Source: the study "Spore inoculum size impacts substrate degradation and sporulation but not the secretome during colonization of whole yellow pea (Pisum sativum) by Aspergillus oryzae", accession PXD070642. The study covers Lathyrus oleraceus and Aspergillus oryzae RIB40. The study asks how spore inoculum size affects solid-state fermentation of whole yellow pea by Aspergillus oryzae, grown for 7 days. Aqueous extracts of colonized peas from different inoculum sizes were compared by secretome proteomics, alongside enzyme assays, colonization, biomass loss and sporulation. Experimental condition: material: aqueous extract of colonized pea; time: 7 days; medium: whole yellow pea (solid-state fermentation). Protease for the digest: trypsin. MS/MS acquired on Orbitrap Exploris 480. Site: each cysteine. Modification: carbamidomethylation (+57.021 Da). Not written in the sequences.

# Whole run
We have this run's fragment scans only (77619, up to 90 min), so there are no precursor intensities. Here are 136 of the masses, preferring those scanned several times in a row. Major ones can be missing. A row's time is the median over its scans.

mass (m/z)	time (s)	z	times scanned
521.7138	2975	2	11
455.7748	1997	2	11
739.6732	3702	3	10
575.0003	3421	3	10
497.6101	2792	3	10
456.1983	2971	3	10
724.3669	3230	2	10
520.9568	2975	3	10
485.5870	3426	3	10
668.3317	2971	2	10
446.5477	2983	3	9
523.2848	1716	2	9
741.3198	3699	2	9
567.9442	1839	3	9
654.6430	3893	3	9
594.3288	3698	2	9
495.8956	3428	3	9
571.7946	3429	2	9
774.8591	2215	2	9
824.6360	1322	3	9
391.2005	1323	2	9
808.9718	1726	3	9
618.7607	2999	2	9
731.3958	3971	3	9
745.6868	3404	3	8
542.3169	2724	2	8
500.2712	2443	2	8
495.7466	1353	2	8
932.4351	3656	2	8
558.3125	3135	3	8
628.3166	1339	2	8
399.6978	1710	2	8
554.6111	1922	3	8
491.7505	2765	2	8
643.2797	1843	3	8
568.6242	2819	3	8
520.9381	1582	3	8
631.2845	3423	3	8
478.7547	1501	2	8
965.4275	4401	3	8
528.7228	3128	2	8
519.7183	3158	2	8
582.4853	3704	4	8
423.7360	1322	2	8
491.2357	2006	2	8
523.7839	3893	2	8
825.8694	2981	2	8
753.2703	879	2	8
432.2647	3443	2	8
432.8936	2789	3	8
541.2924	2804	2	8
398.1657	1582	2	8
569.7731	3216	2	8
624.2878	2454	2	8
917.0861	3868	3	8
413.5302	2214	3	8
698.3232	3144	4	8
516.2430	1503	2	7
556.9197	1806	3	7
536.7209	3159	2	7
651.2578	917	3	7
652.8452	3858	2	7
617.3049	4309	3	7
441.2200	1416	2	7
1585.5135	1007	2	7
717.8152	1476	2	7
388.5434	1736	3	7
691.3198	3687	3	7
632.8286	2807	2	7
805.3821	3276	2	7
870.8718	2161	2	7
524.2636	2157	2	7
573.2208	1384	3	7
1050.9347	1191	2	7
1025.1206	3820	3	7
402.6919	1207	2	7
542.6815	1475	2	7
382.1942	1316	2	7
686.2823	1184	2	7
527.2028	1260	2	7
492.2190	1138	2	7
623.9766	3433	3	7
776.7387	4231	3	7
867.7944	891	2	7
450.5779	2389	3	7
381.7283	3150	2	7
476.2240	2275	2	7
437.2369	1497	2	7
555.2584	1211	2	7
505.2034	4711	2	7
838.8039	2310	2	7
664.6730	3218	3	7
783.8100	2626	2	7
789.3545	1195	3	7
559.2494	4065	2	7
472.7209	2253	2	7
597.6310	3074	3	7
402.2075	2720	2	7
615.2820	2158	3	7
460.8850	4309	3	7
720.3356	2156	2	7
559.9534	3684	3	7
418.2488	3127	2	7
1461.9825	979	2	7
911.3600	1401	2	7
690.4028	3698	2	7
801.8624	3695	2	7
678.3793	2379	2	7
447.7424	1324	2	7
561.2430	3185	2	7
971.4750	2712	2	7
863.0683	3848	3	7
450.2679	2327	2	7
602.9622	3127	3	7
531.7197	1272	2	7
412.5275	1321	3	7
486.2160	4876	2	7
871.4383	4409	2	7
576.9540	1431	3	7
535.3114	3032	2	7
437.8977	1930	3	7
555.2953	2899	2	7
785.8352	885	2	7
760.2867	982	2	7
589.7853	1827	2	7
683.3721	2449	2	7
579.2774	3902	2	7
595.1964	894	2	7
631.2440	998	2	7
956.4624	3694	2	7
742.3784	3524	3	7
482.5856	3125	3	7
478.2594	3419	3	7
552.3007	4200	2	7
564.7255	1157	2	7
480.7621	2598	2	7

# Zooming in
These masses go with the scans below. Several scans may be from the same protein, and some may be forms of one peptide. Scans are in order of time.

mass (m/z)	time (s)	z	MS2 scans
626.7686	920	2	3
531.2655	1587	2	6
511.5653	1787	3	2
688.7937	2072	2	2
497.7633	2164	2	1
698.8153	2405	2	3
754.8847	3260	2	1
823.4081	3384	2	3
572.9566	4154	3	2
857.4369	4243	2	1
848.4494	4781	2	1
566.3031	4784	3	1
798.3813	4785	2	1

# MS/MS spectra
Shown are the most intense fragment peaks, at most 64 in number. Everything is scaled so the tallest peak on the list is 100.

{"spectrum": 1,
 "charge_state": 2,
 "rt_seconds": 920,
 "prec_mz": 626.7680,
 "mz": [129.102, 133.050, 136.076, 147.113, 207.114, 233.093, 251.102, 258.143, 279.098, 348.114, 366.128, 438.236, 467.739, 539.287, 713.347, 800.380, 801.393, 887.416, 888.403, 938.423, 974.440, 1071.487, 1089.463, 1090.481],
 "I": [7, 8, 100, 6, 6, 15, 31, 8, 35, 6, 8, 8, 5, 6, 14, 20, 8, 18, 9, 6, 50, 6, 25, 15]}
Top candidate: YDSSSSSTYQK
ID confidence: 0.99
Other candidates: none close
Assignments:
mz,ion
129.102,y1-H2O
136.076,immonium Y
147.113,y1
251.102,a2
258.143,y2-NH3
279.098,b2
348.114,b3-H2O
366.128,b3
438.236,y3
539.287,y4
713.347,y6
800.380,y7
887.416,y8
974.440,y9
1089.463,y10

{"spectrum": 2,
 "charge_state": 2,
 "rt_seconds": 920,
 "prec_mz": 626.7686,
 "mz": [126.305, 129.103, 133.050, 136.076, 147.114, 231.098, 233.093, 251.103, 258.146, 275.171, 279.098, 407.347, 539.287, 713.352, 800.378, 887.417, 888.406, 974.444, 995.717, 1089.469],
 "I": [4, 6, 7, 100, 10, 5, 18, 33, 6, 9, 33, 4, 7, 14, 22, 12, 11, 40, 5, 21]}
Same precursor as scan 1 and at about the same time. Recurring here: scan 1's b2, y1, y4, y6, y7, y8, y9 and y10.
Top candidate: YDSSSSSTYQK
ID confidence: 0.99
Other candidates: none close
Assignments:
mz,ion
129.103,y1-H2O
136.076,immonium Y
147.114,y1
251.103,a2
258.146,y2-NH3
275.171,y2
279.098,b2
539.287,y4
713.352,y6
800.378,y7
887.417,y8
974.444,y9
1089.469,y10

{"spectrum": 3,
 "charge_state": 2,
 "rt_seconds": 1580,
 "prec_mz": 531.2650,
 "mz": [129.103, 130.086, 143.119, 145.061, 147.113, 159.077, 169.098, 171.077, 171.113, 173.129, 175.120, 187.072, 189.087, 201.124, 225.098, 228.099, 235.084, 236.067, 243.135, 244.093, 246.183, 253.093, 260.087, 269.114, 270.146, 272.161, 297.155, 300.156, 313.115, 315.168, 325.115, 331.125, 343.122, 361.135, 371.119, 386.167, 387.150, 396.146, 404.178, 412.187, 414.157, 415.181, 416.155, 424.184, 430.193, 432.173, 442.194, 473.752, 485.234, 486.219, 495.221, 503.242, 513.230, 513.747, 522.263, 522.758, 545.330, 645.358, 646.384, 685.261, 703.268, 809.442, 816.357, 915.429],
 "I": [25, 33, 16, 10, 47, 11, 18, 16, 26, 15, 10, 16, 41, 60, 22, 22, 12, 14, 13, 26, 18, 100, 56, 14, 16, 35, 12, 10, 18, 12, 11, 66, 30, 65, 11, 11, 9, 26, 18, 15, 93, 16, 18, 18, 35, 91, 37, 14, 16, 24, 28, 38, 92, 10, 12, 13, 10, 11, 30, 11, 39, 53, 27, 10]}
Top candidate: DHYTGELVK
ID confidence: 0.99
Other candidates: none close
Assignments:
mz,ion
129.103,y1-H2O
130.086,y1-NH3
147.113,y1
225.098,a2
235.084,b2-H2O
246.183,y2
253.093,b2
300.156,GEL internal
416.155,b3
473.752,y8++
522.263,precursor-H2O++
522.758,precursor-NH3++
545.330,y5
646.384,y6
685.261,b6-H2O
703.268,b6
809.442,y7
816.357,b7
915.429,b8

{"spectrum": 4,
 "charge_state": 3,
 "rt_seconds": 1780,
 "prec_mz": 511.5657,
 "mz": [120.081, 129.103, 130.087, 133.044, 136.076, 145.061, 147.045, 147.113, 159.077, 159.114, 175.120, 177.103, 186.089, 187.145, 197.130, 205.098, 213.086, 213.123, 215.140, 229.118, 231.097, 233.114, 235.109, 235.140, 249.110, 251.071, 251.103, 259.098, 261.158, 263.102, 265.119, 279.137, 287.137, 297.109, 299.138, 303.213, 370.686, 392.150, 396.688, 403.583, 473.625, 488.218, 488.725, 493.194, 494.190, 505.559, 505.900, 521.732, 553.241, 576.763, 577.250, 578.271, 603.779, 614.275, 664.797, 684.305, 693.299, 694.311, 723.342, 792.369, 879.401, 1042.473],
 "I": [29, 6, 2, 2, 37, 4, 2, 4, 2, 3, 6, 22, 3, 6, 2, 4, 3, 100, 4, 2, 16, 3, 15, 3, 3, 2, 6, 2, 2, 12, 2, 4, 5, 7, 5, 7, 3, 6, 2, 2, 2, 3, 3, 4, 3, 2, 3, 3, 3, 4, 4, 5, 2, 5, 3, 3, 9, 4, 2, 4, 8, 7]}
Top candidate: GFTGQYSVDCDKR
ID confidence: 0.99
Other candidates: none close
Assignments:
mz,ion
120.081,immonium F
133.044,immonium C(cam)
136.076,immonium Y
175.120,y1
177.103,a2
205.098,b2
287.137,TGQ internal
303.213,y2
396.688,y6++
505.559,precursor-H2O+++
521.732,y8++
576.763,y9-H2O++
577.250,y9-NH3++
578.271,y4
614.275,y10++
664.797,y11++
693.299,y5
792.369,y6
879.401,y7
1042.473,y8

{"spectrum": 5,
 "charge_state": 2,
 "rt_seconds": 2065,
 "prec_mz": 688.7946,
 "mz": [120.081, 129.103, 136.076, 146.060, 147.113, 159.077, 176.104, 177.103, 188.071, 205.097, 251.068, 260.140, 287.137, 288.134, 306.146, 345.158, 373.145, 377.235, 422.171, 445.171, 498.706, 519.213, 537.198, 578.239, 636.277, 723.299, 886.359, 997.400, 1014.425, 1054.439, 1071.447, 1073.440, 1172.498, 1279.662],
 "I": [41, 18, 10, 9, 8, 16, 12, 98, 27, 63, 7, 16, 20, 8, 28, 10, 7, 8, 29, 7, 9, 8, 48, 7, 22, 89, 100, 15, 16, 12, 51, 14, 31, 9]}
Compared with scan 4, the neutral mass is about 156.10 Da lighter. Recurring here: that scan's b2. Moved by the same mass: that scan's y2 to 147.113 (y1 here), y4 to 422.171 (y3 here), y5 to 537.198 (y4 here), y7 to 723.299 (y6 here), y8 to 886.359 (y7 here).
Top candidate: GFTGQYSVDCDK
ID confidence: 0.99
Other candidates: none close
Assignments:
mz,ion
120.081,immonium F
129.103,y1-H2O
136.076,immonium Y
147.113,y1
159.077,TG internal
177.103,a2
205.097,b2
287.137,TGQ internal
288.134,b3-H2O
306.146,b3
345.158,b4-H2O
422.171,y3
498.706,y8-H2O++
537.198,y4
578.239,y10-NH3++
723.299,y6
886.359,y7
997.400,y8-NH3
1014.425,y8
1071.447,y9
1172.498,y10

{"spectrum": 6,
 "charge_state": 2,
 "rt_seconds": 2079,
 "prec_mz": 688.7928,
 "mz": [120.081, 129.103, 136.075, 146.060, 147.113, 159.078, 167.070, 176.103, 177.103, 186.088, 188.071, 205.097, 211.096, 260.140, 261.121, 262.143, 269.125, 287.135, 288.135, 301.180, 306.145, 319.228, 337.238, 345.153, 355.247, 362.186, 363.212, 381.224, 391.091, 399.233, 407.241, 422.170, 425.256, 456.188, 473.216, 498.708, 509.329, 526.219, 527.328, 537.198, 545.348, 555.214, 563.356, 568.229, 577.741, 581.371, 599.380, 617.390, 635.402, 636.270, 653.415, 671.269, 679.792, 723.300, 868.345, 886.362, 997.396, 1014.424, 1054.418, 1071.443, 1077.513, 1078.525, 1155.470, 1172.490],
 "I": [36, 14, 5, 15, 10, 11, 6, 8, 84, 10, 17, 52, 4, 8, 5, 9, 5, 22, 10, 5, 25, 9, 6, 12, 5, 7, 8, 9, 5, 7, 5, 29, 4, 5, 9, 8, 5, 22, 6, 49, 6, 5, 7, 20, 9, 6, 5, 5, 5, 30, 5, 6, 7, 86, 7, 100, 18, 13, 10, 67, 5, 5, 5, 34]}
The same precursor as scan 5 and at about the same time. Recurring here: scan 5's y1, y3, y4, y6, y7, y8, y9 and y10.
Top candidate: GFTGQYSVDCDK
ID confidence: 0.99
Other candidates: none close
Assignments:
mz,ion
120.081,immonium F
129.103,y1-H2O
136.075,immonium Y
147.113,y1
159.078,TG internal
177.103,a2
186.088,GQ internal
205.097,b2
262.143,y2
269.125,TGQ-H2O internal
287.135,TGQ internal
288.135,b3-H2O
306.145,b3
345.153,b4-H2O
391.091,DCD internal
422.170,y3
473.216,b5-H2O
498.708,y8-H2O++
537.198,y4
577.741,y10-H2O++
636.270,y5
679.792,precursor-H2O++
723.300,y6
868.345,y7-H2O
886.362,y7
997.396,y8-NH3
1014.424,y8
1054.418,y9-NH3
1071.443,y9
1155.470,y10-NH3
1172.490,y10

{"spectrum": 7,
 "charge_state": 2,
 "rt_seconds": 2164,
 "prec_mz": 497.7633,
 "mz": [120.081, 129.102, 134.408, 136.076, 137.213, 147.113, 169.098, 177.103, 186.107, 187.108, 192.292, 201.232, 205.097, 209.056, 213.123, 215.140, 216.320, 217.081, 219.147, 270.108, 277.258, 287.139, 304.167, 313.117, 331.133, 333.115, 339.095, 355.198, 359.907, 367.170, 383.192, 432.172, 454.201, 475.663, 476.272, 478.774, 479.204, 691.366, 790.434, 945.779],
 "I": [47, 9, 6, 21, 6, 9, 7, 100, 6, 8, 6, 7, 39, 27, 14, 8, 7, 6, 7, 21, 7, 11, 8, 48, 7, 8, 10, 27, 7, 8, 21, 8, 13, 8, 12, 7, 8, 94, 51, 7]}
Top candidate: GFVSQDTLK
ID confidence: 0.95
Other candidates: none close
Assignments:
mz,ion
120.081,immonium F
129.102,y1-H2O
147.113,y1
169.098,VS-H2O internal
177.103,a2
187.108,VS internal
205.097,b2
215.140,TL internal
217.081,DT internal
304.167,b3
432.172,SQDT internal
476.272,y4
691.366,y6
790.434,y7

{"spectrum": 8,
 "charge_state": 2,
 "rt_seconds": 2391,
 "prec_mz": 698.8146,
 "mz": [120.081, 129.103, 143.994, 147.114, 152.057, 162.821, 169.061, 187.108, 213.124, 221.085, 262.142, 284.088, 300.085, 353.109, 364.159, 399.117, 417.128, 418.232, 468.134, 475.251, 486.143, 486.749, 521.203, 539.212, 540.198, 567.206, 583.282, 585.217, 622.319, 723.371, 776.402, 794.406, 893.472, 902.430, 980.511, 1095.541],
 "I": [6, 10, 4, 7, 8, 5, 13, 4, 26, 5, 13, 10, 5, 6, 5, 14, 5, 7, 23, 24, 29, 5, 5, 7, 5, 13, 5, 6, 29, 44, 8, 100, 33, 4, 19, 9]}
Top candidate: EGDDSVATFGGVDK
ID confidence: 0.99
Other candidates: none close
Assignments:
mz,ion
120.081,immonium F
129.103,y1-H2O
147.114,y1
169.061,b2-H2O
187.108,SV internal
262.142,y2
284.088,b3-H2O
399.117,b4-H2O
417.128,b4
418.232,y4
475.251,y5
486.143,b5-H2O
585.217,b6-H2O
622.319,y6
723.371,y7
776.402,y8-H2O
794.406,y8
893.472,y9
980.511,y10
1095.541,y11

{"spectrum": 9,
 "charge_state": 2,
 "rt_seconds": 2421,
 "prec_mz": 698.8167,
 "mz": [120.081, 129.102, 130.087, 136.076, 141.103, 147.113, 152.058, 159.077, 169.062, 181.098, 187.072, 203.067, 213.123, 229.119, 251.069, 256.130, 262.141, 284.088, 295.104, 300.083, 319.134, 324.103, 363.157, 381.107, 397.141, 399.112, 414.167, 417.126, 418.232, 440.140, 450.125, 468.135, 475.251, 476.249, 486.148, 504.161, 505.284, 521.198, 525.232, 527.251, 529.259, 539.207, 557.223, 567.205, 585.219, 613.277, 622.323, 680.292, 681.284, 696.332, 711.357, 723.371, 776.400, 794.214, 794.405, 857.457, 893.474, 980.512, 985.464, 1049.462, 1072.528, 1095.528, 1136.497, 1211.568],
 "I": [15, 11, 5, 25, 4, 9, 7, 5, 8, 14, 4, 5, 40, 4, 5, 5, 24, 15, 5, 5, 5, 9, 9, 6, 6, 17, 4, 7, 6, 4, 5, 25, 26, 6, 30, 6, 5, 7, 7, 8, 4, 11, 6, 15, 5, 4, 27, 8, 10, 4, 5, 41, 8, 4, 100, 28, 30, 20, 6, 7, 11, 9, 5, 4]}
The same precursor as scan 8 and at about the same time. The peaks in common include scan 8's y4, y5, y6, y7, y8, y9, y10 and y11.
Top candidate: EGDDSVATFGGVDK
ID confidence: 0.99
Other candidates: none close
Assignments:
mz,ion
120.081,immonium F
129.102,y1-H2O
130.087,y1-NH3
147.113,y1
159.077,a2
169.062,b2-H2O
187.072,b2
203.067,DS internal
262.141,y2
284.088,b3-H2O
399.112,b4-H2O
417.126,b4
418.232,y4
475.251,y5
486.148,b5-H2O
504.161,b5
585.219,b6-H2O
622.323,y6
723.371,y7
776.400,y8-H2O
794.405,y8
893.474,y9
980.512,y10
1095.528,y11

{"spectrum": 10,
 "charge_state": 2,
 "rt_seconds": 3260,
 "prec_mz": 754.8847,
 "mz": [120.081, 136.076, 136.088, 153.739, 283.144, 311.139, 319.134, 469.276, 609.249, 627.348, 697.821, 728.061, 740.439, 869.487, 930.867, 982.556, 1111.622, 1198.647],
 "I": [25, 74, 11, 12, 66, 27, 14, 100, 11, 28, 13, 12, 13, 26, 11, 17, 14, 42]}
Top candidate: YFSEIEIGTPPQK
ID confidence: 0.99
Other candidates: none close
Assignments:
mz,ion
120.081,immonium F
136.076,immonium Y
283.144,a2
311.139,b2
469.276,y4
627.348,y6
740.439,y7
869.487,y8
982.556,y9
1198.647,y11

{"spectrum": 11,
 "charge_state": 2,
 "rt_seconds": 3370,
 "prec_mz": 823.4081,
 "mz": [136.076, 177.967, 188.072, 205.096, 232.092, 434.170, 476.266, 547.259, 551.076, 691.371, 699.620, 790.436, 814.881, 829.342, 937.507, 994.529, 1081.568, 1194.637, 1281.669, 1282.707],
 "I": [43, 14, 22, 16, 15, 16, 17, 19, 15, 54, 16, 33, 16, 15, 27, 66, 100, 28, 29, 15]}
Against scan 7, the neutral mass is about 651.29 Da heavier. Recurring here: that scan's y4, y6 and y7.
Top candidate: YGSGSLSGFVSQDTLK
ID confidence: 0.99
Other candidates: none close
Assignments:
mz,ion
136.076,immonium Y
434.170,b5-H2O
476.266,y4
547.259,b6-H2O
691.371,y6
790.436,y7
814.881,precursor-NH3++
937.507,y8
994.529,y9
1081.568,y10
1194.637,y11
1281.669,y12

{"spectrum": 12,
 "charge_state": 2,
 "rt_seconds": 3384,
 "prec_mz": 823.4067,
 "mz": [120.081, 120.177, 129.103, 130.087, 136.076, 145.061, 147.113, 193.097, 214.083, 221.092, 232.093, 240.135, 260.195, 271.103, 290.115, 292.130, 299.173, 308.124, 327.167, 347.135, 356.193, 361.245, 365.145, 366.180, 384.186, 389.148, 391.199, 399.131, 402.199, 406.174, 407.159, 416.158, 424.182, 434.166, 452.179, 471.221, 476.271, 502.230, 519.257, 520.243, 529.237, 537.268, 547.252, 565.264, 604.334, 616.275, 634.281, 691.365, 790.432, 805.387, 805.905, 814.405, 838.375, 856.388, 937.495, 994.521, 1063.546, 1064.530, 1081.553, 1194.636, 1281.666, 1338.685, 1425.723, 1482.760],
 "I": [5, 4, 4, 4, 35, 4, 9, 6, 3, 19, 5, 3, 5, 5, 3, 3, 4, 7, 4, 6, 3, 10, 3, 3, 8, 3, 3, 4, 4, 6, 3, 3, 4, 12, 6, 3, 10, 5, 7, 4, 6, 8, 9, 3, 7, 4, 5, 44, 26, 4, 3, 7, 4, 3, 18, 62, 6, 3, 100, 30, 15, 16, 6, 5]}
Same precursor as scan 11 and at about the same time. Recurring here: scan 11's y4, y6, y7, y8, y9, y10, y11 and y12.
Top candidate: YGSGSLSGFVSQDTLK
ID confidence: 0.99
Other candidates: none close
Assignments:
mz,ion
120.081,immonium F
129.103,y1-H2O
130.087,y1-NH3
136.076,immonium Y
145.061,GS internal
147.113,y1
193.097,a2
214.083,SGS-H2O internal
221.092,b2
232.093,SGS internal
260.195,y2
290.115,b3-H2O
292.130,SGF internal
308.124,b3
347.135,b4-H2O
361.245,y3
365.145,b4
391.199,SGFV internal
424.182,a5
434.166,b5-H2O
452.179,b5
476.271,y4
537.268,a6
547.252,b6-H2O
565.264,b6
604.334,y5
634.281,b7-H2O
691.365,y6
790.432,y7
814.405,precursor-H2O++
838.375,b9-H2O
856.388,b9
937.495,y8
994.521,y9
1063.546,y10-H2O
1064.530,y10-NH3
1081.553,y10
1194.636,y11
1281.666,y12
1338.685,y13
1425.723,y14
1482.760,y15

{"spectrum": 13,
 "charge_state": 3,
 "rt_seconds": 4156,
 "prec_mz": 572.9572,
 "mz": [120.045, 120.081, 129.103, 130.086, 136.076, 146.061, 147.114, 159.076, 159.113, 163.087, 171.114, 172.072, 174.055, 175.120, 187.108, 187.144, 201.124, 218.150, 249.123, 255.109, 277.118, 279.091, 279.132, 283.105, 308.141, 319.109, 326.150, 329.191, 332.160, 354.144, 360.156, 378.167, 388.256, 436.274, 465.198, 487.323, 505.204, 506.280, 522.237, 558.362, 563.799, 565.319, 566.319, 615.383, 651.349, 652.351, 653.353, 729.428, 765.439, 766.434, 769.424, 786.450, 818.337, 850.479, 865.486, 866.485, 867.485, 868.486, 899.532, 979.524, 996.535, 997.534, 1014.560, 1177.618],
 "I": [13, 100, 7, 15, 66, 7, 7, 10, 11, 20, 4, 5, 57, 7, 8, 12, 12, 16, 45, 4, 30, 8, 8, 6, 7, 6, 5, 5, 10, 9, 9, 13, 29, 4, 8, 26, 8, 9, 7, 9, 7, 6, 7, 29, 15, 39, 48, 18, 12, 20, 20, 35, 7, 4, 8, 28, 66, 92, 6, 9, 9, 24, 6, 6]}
Top candidate: W[Trp->Kynurenin]YSVYDLGNGAVGLAK
ID confidence: 0.90
Other candidates: none close
Assignments:
mz,ion
129.103,y1-H2O
130.086,y1-NH3
136.076,immonium Y
147.114,y1
163.087,a1
201.124,y2-NH3
218.150,y2
326.150,a2
354.144,b2
378.167,VYD internal
388.256,y4
465.198,SVYD internal
487.323,y5
522.237,b4-H2O
558.362,y6
615.383,y7
729.428,y8
769.424,y9-NH3
786.450,y9
818.337,b6
899.532,y10
997.534,y11-NH3
1014.560,y11
1177.618,y12

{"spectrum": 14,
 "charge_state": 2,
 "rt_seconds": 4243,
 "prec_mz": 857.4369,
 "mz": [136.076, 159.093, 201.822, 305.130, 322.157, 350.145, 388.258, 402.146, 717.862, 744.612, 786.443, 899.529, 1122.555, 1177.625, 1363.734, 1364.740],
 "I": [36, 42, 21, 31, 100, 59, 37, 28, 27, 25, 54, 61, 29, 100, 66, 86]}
Top candidate: WYSVYDLGNGAVGLAK as its M+1 isotope
ID confidence: 0.90
Other candidates: none close
Assignments:
mz,ion
136.076,immonium Y
159.093,immonium W
322.157,a2
350.145,b2
388.258,y4
786.443,y9
899.529,y10
1177.625,y12
1363.734,y14
1364.740,y14 13C

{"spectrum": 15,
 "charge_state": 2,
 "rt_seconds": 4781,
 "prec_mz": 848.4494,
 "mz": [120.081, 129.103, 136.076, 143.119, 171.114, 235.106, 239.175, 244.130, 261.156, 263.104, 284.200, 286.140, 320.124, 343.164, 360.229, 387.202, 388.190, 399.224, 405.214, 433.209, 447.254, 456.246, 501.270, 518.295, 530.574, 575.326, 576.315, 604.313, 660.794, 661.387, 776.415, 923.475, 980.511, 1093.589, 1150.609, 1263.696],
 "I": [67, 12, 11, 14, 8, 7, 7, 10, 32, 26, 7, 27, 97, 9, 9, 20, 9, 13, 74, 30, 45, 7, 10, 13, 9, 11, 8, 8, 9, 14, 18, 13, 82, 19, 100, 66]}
Top candidate: FDGILGLGFDTISVNK
ID confidence: 0.99
Other candidates: none close
Assignments:
mz,ion
120.081,immonium F
129.103,y1-H2O
143.119,GI-CO internal
171.114,GI internal
235.106,a2
244.130,y2-NH3
261.156,y2
263.104,b2
286.140,DGI internal
320.124,b3
360.229,y3
399.224,DGIL internal
405.214,a4
433.209,b4
447.254,y4
661.387,y6
776.415,y7
923.475,y8
980.511,y9
1093.589,y10
1150.609,y11
1263.696,y12

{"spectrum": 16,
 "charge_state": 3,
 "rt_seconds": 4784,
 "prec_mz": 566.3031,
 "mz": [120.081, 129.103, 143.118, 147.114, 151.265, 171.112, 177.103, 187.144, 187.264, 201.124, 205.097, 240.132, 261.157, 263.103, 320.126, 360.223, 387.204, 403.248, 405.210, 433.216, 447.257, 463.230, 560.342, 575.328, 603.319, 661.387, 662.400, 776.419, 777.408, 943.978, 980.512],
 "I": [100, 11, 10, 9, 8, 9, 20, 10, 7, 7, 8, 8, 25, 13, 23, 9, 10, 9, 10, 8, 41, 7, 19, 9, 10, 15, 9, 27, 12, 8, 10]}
Top candidate: FDGILGLGFDTISVNK as its M+1 isotope
ID confidence: 0.99
Other candidates: none close
Assignments:
mz,ion
120.081,immonium F
129.103,y1-H2O
143.118,GI-CO internal
147.114,y1
171.112,GI internal
177.103,GF-CO internal
201.124,IS internal
205.097,GF internal
261.157,y2
263.103,b2
320.126,b3
360.223,y3
433.216,b4
447.257,y4
560.342,y5
603.319,b6
661.387,y6
776.419,y7
980.512,y9

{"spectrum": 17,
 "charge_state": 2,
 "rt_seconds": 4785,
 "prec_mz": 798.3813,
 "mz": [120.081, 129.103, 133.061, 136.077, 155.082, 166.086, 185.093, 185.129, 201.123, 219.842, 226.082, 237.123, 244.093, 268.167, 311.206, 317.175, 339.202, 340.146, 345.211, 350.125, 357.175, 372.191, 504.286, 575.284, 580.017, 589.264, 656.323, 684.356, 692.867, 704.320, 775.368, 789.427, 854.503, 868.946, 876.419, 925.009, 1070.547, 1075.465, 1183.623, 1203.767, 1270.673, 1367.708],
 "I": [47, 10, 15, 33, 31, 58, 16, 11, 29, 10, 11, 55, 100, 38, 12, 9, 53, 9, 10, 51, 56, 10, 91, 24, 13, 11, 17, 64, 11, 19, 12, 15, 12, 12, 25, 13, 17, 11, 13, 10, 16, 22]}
Top candidate: DQLFAEATSEPGLAF
ID confidence: 0.99
Other candidates: none close
Assignments:
mz,ion
120.081,immonium F
155.082,PG internal
166.086,y1
185.129,LA internal
226.082,b2-H2O
237.123,y2
244.093,b2
268.167,PGL internal
339.202,PGLA internal
340.146,b3-NH3
357.175,b3
504.286,y5
575.284,b5
704.320,b6
775.368,b7
876.419,b8
1075.465,b10-NH3

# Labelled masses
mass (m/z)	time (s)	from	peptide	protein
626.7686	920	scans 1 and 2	YDSSSSSTYQK	saccharopepsin (Q2UKS5)
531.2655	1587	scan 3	DHYTGELVK	saccharopepsin (Q2UKS5)
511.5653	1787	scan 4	GFTGQYSVDCDKR	saccharopepsin (Q2UKS5)
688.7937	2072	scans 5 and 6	GFTGQYSVDCDK	saccharopepsin (Q2UKS5)
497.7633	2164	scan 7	GFVSQDTLK	saccharopepsin (Q2UKS5)
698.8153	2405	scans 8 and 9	EGDDSVATFGGVDK	saccharopepsin (Q2UKS5)
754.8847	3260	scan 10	YFSEIEIGTPPQK	saccharopepsin (Q2UKS5)
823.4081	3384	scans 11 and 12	YGSGSLSGFVSQDTLK	saccharopepsin (Q2UKS5)
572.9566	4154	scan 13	W[Trp->Kynurenin]YSVYDLGNGAVGLAK	saccharopepsin (Q2UKS5)
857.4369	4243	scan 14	WYSVYDLGNGAVGLAK as its M+1 isotope	saccharopepsin (Q2UKS5)
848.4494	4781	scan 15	FDGILGLGFDTISVNK	saccharopepsin (Q2UKS5)
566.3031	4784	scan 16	FDGILGLGFDTISVNK as its M+1 isotope	saccharopepsin (Q2UKS5)
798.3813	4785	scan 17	DQLFAEATSEPGLAF	saccharopepsin (Q2UKS5)

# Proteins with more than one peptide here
- Scans 1, 2, 3, 4, 5, 6, 7, 8, 9, 10, 11, 12, 13, 14, 15, 16 and 17: 11 peptides of saccharopepsin (AO090003000693, Q2UKS5). These scans cover residues 84-96, 126-136, 145-160, 168-182, 187-202, 231-253, 311-323 and 380-395 of its 397 residues.